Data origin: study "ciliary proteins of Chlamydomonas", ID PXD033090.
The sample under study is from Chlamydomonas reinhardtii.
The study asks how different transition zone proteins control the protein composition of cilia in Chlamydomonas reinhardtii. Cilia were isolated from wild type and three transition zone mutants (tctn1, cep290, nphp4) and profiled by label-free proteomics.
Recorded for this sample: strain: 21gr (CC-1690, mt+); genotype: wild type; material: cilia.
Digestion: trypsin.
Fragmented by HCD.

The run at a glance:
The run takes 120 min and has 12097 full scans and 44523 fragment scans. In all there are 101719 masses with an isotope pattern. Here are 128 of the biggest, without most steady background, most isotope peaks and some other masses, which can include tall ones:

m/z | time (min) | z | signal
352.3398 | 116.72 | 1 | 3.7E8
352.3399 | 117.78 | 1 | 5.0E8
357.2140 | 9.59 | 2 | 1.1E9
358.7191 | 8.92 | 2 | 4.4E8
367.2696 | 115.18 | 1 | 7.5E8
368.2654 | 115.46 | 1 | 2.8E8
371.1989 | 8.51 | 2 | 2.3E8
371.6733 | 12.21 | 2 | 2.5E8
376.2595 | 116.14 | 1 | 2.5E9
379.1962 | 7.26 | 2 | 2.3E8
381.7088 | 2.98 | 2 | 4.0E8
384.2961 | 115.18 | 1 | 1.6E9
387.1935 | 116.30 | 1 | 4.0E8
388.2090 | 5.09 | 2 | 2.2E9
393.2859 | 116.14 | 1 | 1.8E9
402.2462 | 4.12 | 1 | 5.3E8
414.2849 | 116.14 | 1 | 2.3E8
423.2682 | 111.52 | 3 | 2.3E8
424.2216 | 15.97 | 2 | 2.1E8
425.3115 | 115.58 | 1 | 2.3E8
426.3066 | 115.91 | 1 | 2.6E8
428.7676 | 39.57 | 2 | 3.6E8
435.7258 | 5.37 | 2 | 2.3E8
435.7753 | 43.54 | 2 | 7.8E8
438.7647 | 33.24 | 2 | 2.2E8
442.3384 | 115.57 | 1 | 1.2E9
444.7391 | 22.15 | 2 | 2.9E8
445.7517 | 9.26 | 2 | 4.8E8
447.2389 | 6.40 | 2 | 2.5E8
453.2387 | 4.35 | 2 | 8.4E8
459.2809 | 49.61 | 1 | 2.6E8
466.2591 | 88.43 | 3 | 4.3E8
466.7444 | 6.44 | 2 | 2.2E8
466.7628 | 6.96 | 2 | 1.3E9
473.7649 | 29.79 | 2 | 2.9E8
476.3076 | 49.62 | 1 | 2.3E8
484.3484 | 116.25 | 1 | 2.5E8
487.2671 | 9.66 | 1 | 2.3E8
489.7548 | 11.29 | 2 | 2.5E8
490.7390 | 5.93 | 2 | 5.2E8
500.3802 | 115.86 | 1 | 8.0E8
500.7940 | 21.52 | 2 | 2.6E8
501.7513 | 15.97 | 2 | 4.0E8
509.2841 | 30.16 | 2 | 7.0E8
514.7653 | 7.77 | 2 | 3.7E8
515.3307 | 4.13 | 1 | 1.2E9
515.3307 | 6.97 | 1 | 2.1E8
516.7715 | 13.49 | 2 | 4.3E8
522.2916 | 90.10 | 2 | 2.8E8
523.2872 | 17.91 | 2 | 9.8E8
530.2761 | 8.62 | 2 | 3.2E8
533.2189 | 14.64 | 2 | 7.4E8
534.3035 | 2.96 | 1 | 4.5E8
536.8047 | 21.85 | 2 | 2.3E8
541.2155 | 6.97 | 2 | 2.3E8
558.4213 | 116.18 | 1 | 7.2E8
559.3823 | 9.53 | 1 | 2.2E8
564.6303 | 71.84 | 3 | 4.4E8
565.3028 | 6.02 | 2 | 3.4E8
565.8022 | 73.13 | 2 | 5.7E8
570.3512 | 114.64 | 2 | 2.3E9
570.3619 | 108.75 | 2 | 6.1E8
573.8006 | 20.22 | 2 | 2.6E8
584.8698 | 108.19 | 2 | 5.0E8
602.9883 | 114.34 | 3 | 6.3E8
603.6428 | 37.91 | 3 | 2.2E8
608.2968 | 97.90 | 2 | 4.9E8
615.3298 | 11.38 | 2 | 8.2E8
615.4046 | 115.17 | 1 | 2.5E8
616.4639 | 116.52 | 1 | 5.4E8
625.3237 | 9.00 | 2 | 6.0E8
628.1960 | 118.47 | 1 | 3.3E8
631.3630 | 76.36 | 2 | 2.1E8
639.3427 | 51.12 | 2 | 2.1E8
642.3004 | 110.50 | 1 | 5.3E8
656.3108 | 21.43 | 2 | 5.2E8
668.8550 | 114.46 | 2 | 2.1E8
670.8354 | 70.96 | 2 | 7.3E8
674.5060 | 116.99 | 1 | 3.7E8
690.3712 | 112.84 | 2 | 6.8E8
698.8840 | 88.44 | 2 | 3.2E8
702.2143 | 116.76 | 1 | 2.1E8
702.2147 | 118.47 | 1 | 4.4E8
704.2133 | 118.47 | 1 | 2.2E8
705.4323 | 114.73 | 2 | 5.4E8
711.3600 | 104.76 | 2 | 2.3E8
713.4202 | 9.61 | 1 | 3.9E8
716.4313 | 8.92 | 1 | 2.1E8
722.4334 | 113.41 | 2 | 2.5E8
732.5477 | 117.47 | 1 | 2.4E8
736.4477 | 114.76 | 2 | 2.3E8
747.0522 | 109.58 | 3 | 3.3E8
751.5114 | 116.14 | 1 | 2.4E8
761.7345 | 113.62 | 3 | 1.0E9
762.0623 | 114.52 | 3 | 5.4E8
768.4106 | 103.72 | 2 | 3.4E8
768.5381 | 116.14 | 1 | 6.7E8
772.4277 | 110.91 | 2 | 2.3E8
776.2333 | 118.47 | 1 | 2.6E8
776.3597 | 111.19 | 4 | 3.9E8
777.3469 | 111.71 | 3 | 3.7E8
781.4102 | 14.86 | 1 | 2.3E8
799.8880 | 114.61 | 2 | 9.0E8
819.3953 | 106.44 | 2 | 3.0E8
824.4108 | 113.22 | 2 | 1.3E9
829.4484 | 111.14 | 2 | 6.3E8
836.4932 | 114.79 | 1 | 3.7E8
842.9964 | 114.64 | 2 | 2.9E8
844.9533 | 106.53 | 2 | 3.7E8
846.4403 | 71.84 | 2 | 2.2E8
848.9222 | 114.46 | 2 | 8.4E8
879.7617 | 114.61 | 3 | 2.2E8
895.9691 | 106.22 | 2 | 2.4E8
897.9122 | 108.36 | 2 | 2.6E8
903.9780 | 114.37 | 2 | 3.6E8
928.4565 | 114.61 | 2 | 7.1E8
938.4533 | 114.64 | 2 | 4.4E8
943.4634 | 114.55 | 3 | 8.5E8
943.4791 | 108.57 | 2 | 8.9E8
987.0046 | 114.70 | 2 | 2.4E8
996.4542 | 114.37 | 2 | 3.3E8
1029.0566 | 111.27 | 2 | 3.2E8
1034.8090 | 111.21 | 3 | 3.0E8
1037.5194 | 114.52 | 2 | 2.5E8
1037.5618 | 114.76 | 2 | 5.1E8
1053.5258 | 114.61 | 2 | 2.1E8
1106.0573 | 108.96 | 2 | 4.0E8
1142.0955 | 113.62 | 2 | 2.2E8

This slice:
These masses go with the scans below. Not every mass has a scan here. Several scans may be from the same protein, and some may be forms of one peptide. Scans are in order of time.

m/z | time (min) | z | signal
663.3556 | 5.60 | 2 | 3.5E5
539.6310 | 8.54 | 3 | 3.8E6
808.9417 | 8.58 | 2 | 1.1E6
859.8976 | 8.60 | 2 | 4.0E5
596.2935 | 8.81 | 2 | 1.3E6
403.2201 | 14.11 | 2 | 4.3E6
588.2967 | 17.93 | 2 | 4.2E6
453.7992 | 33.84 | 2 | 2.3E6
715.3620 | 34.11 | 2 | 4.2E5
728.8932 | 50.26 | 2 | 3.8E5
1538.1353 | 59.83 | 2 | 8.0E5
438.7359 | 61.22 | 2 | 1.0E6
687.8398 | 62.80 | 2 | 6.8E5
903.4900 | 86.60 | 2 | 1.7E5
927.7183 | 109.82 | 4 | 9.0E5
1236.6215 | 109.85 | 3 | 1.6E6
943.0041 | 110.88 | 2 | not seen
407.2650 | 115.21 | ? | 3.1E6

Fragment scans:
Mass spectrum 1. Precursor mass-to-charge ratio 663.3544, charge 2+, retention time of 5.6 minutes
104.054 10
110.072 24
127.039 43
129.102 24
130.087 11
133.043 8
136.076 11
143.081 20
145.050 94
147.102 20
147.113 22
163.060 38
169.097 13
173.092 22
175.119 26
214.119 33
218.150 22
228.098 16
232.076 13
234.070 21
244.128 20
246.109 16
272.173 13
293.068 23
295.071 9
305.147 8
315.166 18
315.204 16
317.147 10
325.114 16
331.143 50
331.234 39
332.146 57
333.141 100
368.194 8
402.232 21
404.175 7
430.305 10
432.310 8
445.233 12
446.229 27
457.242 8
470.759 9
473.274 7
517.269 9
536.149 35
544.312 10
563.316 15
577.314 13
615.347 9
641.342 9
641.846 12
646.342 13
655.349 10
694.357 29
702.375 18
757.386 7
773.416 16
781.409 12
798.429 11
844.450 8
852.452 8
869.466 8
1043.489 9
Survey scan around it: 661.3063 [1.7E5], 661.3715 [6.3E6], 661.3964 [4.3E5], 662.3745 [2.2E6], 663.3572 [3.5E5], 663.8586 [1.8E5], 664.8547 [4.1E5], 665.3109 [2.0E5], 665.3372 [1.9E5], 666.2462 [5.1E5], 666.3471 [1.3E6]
Peak annotations:
- y1, 175.119
- y2, 272.173
- y8, 798.429
- y9, 869.466
- y10^2, 470.759
- y13^2, 577.314
- b2, 173.092
- b3, 244.128
- b4, 315.166
- b6, 457.242
- y8-17, 781.409
- y9-17, 852.452
- b5-18, 368.194
Putative IDs:
1) TAAAAAAGAQGGRPR - 85%

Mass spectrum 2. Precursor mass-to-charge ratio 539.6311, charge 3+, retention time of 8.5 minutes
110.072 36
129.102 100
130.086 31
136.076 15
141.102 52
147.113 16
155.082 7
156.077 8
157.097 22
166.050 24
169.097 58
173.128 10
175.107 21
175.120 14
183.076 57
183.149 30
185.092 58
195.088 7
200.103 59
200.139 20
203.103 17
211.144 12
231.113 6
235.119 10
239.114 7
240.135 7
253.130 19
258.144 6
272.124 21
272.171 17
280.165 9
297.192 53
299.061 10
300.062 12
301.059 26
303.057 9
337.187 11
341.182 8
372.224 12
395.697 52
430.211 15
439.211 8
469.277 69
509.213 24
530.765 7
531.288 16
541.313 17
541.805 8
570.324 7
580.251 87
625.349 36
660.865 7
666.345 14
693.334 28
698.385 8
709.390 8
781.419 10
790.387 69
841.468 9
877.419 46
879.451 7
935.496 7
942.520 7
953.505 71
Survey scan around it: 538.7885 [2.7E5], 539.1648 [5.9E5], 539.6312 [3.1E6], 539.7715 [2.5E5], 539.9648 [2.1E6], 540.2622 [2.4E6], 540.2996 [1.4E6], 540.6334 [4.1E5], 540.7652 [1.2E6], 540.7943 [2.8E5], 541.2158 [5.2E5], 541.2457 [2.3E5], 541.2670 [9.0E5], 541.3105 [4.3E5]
Peak annotations:
- y1, 147.113
- y3, 372.224
- y4, 469.277
- y5, 570.324
- y7, 698.385
- y10, 953.505
- y13^2, 625.349
- y14^2, 660.865
- y15^2, 709.390
- b2, 200.103
- y1-18, 129.102
- y1-17, 130.086
- y2-17, 258.144
- y7-17^2, 341.182
- y10-18, 935.496
- b2-17, 183.076
- int APA, 240.135
- int PAK, 297.192
- int PAPA, 337.187
Putative IDs:
1) AQPAPAKPSAGATPPQK - 99%

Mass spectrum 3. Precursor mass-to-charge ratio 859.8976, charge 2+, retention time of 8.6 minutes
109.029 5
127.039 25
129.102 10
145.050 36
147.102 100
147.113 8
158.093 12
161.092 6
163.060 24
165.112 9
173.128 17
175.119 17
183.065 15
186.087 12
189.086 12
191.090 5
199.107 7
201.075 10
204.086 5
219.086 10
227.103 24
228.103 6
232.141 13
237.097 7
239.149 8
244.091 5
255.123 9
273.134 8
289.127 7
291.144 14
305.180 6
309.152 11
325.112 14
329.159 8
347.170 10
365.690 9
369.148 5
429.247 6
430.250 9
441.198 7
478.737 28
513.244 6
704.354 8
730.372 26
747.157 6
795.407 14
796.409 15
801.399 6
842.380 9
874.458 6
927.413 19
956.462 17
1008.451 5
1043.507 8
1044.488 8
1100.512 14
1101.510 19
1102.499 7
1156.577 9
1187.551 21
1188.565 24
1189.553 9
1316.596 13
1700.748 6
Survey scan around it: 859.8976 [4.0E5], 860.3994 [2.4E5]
Peak annotations:
- y1, 175.119
- y2, 232.141
- y11, 801.399
- y15, 1043.507
- y16, 1100.512
- y17, 1187.551
- b2, 189.086
- y1-17, 158.093
- b11-18, 842.380
- a2, 161.092
- y16+i, 1101.510
Putative IDs:
1) TSVDGASGGGAGGGGGAGGGVGR via the M+1 peak - 90%

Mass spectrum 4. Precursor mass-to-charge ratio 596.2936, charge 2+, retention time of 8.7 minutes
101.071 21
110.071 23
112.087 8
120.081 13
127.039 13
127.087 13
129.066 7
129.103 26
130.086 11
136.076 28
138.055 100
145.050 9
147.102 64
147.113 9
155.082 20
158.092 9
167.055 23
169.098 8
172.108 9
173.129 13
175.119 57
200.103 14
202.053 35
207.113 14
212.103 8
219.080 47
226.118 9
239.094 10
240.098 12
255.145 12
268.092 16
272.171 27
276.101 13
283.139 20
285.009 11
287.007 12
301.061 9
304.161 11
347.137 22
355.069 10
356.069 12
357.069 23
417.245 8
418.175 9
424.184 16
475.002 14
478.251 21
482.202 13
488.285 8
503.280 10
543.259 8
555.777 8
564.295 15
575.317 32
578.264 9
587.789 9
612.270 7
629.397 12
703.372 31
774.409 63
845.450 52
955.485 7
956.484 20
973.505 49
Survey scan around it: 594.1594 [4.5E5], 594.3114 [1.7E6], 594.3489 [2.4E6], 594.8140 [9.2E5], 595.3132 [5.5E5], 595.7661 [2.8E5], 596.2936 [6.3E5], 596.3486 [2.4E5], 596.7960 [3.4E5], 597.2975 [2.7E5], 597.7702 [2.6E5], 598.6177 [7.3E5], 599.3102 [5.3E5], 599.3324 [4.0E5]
Peak annotations:
- y1, 175.119
- y2, 304.161
- y3, 417.245
- y4, 488.285
- y5, 575.317
- y6, 703.372
- y7, 774.409
- y8, 845.450
- y9, 973.505
- b2, 219.080
- b3, 347.137
- b4, 418.175
- y1-17, 158.092
- y9-17, 956.484
- y9-18^2, 478.251
- b2-64, 155.082
- b3-64, 283.139
- parent-64^2, 564.295
- immonium Q, 101.071
- immonium R-17, 112.087
Putative IDs:
1) AM[+15.9949]QAAQSALER - 99%

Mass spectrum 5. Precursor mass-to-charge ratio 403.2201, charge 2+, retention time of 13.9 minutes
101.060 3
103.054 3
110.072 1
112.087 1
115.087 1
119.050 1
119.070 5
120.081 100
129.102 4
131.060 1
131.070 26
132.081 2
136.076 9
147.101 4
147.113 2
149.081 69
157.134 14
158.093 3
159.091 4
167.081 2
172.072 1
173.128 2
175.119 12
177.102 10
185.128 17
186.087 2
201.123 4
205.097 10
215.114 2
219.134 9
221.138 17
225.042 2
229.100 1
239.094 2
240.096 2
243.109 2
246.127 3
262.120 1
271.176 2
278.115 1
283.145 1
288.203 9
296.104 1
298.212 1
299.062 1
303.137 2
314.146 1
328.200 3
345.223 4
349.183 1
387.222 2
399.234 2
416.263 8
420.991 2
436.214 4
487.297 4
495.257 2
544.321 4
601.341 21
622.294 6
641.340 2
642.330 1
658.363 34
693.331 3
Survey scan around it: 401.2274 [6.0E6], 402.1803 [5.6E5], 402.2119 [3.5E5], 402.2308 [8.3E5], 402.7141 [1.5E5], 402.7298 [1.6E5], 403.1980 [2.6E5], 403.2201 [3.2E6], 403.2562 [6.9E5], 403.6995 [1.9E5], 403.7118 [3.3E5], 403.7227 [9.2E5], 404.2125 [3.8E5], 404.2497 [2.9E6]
Peak annotations:
- y1, 175.119
- y2, 288.203
- y3, 345.223
- y4, 416.263
- y5, 487.297
- y6, 544.321
- y7, 601.341
- y8, 658.363
- b2, 205.097
- b3, 262.120
- y1-17, 158.093
- y2-17, 271.176
- y3-17, 328.200
- y4-17, 399.234
- y8-17, 641.340
- a2, 177.102
- int GGG, 172.072
- int GGA, 186.087
- int GGGA, 243.109
- immonium R-17, 112.087
- immonium F, 120.081
Putative IDs:
1) FGGGAAGLR - 99%

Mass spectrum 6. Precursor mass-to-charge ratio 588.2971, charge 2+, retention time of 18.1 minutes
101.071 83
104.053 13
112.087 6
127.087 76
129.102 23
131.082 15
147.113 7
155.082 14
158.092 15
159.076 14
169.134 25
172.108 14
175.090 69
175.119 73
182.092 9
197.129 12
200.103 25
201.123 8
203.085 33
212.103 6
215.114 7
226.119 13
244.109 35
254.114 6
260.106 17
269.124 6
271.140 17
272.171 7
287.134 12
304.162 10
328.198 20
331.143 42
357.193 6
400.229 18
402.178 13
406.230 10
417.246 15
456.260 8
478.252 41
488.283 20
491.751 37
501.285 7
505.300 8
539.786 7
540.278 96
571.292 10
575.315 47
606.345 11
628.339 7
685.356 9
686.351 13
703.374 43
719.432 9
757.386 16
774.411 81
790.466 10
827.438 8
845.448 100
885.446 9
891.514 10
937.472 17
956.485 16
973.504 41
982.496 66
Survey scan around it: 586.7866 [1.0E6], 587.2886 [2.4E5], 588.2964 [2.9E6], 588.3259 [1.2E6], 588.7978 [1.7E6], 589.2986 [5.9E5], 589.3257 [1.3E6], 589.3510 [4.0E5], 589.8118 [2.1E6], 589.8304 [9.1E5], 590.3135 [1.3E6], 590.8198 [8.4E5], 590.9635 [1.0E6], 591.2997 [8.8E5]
Compared with scan 4, the neutral mass is about 15.99 Da lighter. Shared peaks include that scan's y2, y3, y4, y5, y6, y7, y8 and y9. Shifted by that mass: scan 4's b2 to 203.085, b3 to 331.143, b4 to 402.178.
Peak annotations:
- y1, 175.119
- y2, 304.162
- y3, 417.246
- y4, 488.283
- y5, 575.315
- y6, 703.374
- y7, 774.411
- y8, 845.448
- y9, 973.504
- b2, 203.085
- b3, 331.143
- b4, 402.178
- y1-17, 158.092
- y2-17, 287.134
- y6-17, 686.351
- y7-17, 757.386
- y8-18, 827.438
- y9-17, 956.485
- y9-18^2, 478.252
- a2, 175.090
- int SA-28, 131.082
- int SA, 159.076
- int QA-28, 172.108
- int QA, 200.103
- int MQ, 260.106
- int QAA, 271.140
- immonium Q, 101.071
- immonium M, 104.053
- immonium R-17, 112.087
Putative IDs:
1) AMQAAQSALER - 99%

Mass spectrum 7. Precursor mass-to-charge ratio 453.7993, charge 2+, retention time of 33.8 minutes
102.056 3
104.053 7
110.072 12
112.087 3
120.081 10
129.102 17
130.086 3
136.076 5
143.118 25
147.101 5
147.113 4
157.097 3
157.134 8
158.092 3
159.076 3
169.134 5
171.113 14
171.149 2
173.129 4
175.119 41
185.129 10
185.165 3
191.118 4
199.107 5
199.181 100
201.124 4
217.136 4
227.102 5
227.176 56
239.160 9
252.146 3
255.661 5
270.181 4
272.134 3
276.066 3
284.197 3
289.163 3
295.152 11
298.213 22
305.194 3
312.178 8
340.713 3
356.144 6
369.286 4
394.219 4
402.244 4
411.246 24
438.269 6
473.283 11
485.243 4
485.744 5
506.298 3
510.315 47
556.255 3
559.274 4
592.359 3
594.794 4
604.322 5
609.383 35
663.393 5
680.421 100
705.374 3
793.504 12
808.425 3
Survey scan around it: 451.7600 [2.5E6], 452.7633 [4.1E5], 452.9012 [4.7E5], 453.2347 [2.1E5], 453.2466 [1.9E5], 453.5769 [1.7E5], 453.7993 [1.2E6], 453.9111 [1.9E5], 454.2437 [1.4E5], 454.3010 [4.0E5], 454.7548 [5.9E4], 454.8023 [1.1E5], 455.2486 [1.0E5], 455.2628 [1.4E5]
Peak annotations:
- y1, 175.119
- y2, 312.178
- y3, 411.246
- y4, 510.315
- y4^2, 255.661
- y5, 609.383
- y5^2, 305.194
- y6, 680.421
- y6^2, 340.713
- y7, 793.504
- b2, 227.176
- b3, 298.213
- y1-17, 158.092
- y2-17, 295.152
- y3-17, 394.219
- y5-17, 592.359
- y6-17, 663.393
- a2, 199.181
- int AV-28, 143.118
- int LA-28, 157.134
- int AV, 171.113
- int LA, 185.129
- int AVV, 270.181
- int LAV, 284.197
- immonium H, 110.072
- immonium R-17, 112.087
Putative IDs:
1) LLAVVVHR - 99%

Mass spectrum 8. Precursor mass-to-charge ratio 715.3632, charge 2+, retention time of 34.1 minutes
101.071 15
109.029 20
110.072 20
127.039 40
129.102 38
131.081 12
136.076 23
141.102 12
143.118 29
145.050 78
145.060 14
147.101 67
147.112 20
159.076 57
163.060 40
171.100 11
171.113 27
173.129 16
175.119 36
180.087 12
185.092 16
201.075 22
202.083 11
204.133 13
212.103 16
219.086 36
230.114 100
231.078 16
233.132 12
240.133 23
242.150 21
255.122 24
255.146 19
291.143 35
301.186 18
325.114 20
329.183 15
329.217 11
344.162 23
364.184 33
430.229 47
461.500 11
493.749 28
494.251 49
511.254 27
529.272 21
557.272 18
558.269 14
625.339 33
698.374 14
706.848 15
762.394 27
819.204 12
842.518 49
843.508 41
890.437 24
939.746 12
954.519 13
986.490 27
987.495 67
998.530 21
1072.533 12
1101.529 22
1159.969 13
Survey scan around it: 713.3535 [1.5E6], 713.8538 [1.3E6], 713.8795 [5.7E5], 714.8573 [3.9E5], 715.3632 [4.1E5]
Peak annotations:
- y1, 147.112
- y2, 204.133
- y4, 430.229
- y10, 986.490
- y10^2, 493.749
- b2, 159.076
- b3, 230.114
- b4, 329.183
- y1-18, 129.102
- b3-18, 212.103
- a2, 131.081
- a4, 301.186
- int PAA, 240.133
- int AAV, 242.150
- int PPAAGY, 557.272
- immonium Y, 136.076
- y10^2+i, 494.251
- y10+i, 987.495
Putative IDs:
1) SAAVNPPAAGYPEGK via the M+1 peak - 98%

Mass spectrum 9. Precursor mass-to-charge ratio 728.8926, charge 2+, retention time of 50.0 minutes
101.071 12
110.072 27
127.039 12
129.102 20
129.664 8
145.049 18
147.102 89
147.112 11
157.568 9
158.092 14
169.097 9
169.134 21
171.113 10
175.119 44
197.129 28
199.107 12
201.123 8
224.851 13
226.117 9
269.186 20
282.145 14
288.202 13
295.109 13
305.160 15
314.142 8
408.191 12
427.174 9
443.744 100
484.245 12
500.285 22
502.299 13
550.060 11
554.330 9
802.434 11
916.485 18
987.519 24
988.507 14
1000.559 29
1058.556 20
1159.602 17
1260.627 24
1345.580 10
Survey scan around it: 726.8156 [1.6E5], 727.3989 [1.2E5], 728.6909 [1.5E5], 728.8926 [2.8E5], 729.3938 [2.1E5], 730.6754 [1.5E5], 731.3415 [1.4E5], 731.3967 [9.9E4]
Peak annotations:
- y1, 175.119
- y2, 288.202
- y8, 802.434
- y9, 916.485
- y10, 987.519
- y11, 1058.556
- y12, 1159.602
- b2, 197.129
- y1-17, 158.092
- a2, 169.134
Putative IDs:
1) VPTTAANAASEGVIR - 99%

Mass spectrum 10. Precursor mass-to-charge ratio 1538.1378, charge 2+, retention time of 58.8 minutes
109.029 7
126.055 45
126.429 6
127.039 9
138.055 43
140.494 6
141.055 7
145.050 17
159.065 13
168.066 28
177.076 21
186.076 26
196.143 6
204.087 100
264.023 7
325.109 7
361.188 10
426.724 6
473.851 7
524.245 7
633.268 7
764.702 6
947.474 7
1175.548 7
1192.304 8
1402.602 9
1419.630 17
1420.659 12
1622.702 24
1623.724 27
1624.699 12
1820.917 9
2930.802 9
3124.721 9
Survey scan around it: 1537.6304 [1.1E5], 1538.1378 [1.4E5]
Peak annotations: none made
Putative IDs: none found

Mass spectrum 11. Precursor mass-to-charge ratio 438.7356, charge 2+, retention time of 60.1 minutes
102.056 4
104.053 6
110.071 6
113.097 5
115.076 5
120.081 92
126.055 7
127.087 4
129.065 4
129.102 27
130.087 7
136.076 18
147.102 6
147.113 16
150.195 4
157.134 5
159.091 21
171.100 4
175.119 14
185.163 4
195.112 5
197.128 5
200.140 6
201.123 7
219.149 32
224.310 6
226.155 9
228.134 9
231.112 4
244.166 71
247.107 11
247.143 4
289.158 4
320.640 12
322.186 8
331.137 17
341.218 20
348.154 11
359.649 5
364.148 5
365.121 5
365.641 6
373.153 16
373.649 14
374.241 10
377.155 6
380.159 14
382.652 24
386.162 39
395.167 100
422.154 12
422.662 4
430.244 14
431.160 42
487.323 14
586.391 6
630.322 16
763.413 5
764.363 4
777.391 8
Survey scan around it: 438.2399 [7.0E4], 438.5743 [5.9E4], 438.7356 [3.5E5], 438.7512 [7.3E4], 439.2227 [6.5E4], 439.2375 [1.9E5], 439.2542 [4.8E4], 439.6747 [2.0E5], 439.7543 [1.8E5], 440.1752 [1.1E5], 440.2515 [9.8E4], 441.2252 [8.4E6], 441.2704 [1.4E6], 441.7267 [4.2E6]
Peak annotations:
- y1, 147.113
- y2, 244.166
- y3, 430.244
- y5, 630.322
- y6, 777.391
- b2, 247.143
- y1-18, 129.102
- y1-17, 130.087
- y2-18, 226.155
- a2, 219.149
- int FAE, 348.154
- immonium E, 102.056
- immonium F, 120.081
- immonium W, 159.091
Putative IDs:
1) VFAEWPK - 95%

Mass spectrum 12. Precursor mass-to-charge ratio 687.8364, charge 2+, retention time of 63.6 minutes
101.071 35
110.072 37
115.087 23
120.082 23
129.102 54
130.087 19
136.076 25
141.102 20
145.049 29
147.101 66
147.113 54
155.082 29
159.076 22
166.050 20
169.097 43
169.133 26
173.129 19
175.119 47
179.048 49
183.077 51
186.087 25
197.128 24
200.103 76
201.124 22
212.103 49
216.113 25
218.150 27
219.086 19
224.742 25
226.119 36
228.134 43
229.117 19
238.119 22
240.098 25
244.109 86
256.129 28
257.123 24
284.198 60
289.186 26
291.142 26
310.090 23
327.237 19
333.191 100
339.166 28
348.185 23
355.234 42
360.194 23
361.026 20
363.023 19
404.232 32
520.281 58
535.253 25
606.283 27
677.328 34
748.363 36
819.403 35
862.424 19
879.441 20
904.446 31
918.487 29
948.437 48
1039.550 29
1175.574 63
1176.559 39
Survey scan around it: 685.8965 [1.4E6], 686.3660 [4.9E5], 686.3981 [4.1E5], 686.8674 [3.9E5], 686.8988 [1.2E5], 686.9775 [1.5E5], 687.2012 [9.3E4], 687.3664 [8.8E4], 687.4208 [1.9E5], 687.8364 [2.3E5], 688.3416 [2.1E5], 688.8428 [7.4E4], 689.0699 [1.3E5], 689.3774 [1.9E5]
Peak annotations:
- y1, 147.113
- y2, 218.150
- y3, 289.186
- y5, 535.253
- y6, 606.283
- y7, 677.328
- y7^2, 339.166
- y8, 748.363
- y9, 819.403
- y10, 948.437
- y13, 1175.574
- b2, 200.103
- b3, 257.123
- y1-18, 129.102
- y1-17, 130.087
- y2-17, 201.124
- b2-17, 183.077
- b3-17, 240.098
- int GGL, 228.134
- immonium Q, 101.071
Putative IDs:
1) AQGGLEAAAADMAAK - 99%

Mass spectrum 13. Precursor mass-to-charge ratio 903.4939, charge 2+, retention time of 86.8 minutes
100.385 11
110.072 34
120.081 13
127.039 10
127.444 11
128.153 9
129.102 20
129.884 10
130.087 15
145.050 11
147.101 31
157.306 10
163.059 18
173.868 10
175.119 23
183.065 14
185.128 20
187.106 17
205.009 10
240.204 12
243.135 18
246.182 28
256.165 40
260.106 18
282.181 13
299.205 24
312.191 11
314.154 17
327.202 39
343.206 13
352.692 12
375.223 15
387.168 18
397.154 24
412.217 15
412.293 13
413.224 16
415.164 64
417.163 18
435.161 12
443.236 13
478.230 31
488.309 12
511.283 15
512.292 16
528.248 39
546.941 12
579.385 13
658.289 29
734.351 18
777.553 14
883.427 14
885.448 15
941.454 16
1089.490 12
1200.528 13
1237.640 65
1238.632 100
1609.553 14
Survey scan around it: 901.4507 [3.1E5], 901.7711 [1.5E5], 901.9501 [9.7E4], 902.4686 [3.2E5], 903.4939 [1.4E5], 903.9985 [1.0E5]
Peak annotations:
- y1, 175.119
- y4, 443.236
- y10, 883.427
- y14, 1237.640
- b2, 185.128
- b3, 256.165
- b4, 327.202
- a4, 299.205
Putative IDs:
1) LAAALQPLSGPAGGASGPNR via the M+1 peak - 80%

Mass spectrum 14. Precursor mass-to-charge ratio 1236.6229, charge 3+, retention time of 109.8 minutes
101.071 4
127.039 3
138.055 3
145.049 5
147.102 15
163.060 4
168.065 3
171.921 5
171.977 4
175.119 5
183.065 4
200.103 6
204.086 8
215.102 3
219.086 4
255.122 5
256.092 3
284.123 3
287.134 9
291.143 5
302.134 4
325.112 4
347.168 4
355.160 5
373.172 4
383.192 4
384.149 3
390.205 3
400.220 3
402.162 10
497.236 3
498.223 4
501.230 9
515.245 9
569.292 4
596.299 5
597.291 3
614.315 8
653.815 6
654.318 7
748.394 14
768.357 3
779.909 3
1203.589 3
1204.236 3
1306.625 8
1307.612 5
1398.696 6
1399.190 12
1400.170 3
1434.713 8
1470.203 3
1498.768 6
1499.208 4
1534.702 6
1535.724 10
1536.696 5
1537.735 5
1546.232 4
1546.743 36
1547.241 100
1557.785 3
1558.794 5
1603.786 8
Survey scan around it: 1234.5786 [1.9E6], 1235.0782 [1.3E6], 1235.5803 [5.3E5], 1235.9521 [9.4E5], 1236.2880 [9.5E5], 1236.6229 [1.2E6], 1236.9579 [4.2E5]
Peak annotations:
- y1, 175.119
- y3, 390.205
- y7, 748.394
- y13, 1306.625
- y13^2, 653.815
- y15, 1534.702
- y29^2, 1398.696
- y33^2, 1546.743
- b2, 215.102
- b3, 302.134
- b4, 373.172
- b5, 501.230
- b6, 614.315
- y33-18^2, 1537.735
- b3-18, 284.123
- b4-18, 355.160
- b6-18, 596.299
- b6-17, 597.291
- int GAA, 200.103
- int SAQ, 287.134
- int SAQL, 400.220
- int DSAQ, 402.162
- immonium Q, 101.071
- y13^2+i, 654.318
- y29^2+i, 1399.190
- y33^2+i, 1547.241
Putative IDs:
1) VDSAQLPGAAGASN[+0.9840]ARPPTAAGPIPMPASSTDSSALSQR via the M+2 peak - 75%
2) VDSAQLPGAAGASNARPPTAAGPIPMPASSTDSSALSQR via the M+3 peak - 15%
Deamidation and a 13C precursor both add about 1 Da.

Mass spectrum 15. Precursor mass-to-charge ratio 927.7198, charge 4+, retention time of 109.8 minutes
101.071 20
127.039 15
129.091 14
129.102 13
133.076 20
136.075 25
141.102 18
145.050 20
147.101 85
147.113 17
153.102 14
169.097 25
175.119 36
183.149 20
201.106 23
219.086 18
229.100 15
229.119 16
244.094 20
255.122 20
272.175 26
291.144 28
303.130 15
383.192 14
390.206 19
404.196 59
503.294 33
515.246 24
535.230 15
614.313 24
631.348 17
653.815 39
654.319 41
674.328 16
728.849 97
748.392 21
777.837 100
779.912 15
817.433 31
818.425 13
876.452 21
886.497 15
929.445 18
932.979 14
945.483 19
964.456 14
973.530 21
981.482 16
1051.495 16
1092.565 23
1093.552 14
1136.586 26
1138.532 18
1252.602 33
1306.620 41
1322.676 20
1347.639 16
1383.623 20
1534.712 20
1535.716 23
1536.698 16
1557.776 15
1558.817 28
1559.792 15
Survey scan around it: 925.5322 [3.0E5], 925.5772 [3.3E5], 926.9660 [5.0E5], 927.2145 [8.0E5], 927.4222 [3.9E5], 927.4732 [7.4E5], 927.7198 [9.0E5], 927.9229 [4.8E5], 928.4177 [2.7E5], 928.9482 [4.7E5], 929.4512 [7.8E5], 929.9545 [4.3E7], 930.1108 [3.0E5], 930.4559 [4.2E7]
Peak annotations:
- y1, 175.119
- y3, 390.206
- y4, 503.294
- y7, 748.392
- y9, 964.456
- y10, 1051.495
- y11, 1138.532
- y13, 1306.620
- y13^2, 653.815
- y15, 1534.712
- b6, 614.313
- immonium Q, 101.071
- y13^2+i, 654.319
- y15+i, 1535.716
Putative IDs:
1) VDSAQLPGAAGASNARPPTAAGPIPMPASSTDSSALSQR via the M+3 peak - 85%

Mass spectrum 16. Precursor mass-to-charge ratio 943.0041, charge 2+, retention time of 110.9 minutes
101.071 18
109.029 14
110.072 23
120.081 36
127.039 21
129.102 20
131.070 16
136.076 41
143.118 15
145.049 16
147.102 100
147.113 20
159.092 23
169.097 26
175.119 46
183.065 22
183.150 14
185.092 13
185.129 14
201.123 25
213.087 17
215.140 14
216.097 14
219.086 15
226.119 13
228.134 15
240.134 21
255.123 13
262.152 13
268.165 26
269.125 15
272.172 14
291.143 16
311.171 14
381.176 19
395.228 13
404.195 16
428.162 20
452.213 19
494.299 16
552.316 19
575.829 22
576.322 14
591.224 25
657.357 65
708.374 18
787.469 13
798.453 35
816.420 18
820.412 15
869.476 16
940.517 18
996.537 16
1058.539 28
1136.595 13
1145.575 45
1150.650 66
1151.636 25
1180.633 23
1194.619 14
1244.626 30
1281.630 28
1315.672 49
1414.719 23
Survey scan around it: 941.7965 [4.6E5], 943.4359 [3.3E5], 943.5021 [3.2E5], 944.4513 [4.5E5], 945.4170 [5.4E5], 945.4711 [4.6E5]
Peak annotations:
- y1, 175.119
- y12, 1058.539
- y13, 1145.575
- y14, 1244.626
- y15, 1315.672
- b3, 216.097
- y9-18, 869.476
- b4-18, 311.171
- b7-18, 552.316
Putative IDs:
1) GGTIAAVAVSGGGPGMAALTAR - 85%

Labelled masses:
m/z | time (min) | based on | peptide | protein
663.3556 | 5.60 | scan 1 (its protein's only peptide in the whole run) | TAAAAAAGAQGGRPR | non-specific serine/threonine protein kinase (A0A2K3E2S1) (rests on one peptide)
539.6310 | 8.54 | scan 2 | AQPAPAKPSAGATPPQK | Uncharacterized protein (A8HXJ7)
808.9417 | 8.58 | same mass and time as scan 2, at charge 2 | AQPAPAKPSAGATPPQK | Uncharacterized protein (A8HXJ7)
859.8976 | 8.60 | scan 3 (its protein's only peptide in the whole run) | TSVDGASGGGAGGGGGAGGGVGR via the M+1 peak | non-specific serine/threonine protein kinase (A0A2K3E2S1) (rests on one peptide)
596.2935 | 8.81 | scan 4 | AM[+15.9949]QAAQSALER | Uncharacterized protein (A0A2K3DV81)
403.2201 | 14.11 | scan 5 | FGGGAAGLR | Uncharacterized protein (A0A2K3DV81)
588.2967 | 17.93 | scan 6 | AMQAAQSALER | Uncharacterized protein (A0A2K3DV81)
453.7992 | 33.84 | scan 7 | LLAVVVHR | EF-hand domain-containing protein (A0A2K3DV58)
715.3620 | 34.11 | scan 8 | SAAVNPPAAGYPEGK via the M+1 peak | EF-hand domain-containing protein (A0A2K3DV58)
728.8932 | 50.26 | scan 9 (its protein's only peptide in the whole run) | VPTTAANAASEGVIR | Kinesin motor domain-containing protein (A0A2K3CTI1) (rests on one peptide)
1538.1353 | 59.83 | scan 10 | unassigned | -
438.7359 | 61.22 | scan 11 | VFAEWPK | Uncharacterized protein (A8HXJ7)
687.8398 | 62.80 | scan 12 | AQGGLEAAAADMAAK | EF-hand domain-containing protein (A0A2K3DV58)
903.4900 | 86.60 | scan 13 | LAAALQPLSGPAGGASGPNR via the M+1 peak (uncertain) | EF-hand domain-containing protein (A0A2K3DV58), if the peptide is right
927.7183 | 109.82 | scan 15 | VDSAQLPGAAGASNARPPTAAGPIPMPASSTDSSALSQR via the M+3 peak | Uncharacterized protein (A0A2K3DV81)
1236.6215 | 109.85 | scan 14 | VDSAQLPGAAGASN[+0.9840]ARPPTAAGPIPMPASSTDSSALSQR via the M+2 peak (uncertain) | Uncharacterized protein (A0A2K3DV81)
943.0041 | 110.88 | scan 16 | GGTIAAVAVSGGGPGMAALTAR | EF-hand domain-containing protein (A0A2K3DV58)
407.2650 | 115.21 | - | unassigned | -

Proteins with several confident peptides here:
- Scans 1 and 3: 2 peptides of non-specific serine/threonine protein kinase (CHLRE_02g107800v5, A0A2K3E2S1). These scans cover residues 439-453 and 557-579 of its 870 residues.
- Scans 2 and 11: 2 peptides of Uncharacterized protein (CHLRE_06g260400v5, A8HXJ7). These scans cover residues 35-41 and 95-111 of its 122 residues.
- Scans 4, 5, 6, 14 and 15: 3 peptides of Uncharacterized protein (CHLRE_03g144584v5, A0A2K3DV81). These scans cover residues 11-60 and 175-183 of its 275 residues.
- Scans 7, 8, 12 and 16: 4 peptides of EF-hand domain-containing protein (CHLRE_03g144607v5, A0A2K3DV58). These scans cover residues 396-417, 657-671, 1488-1502 and 1572-1579 of its 1933 residues. Scan 13 may belong here too.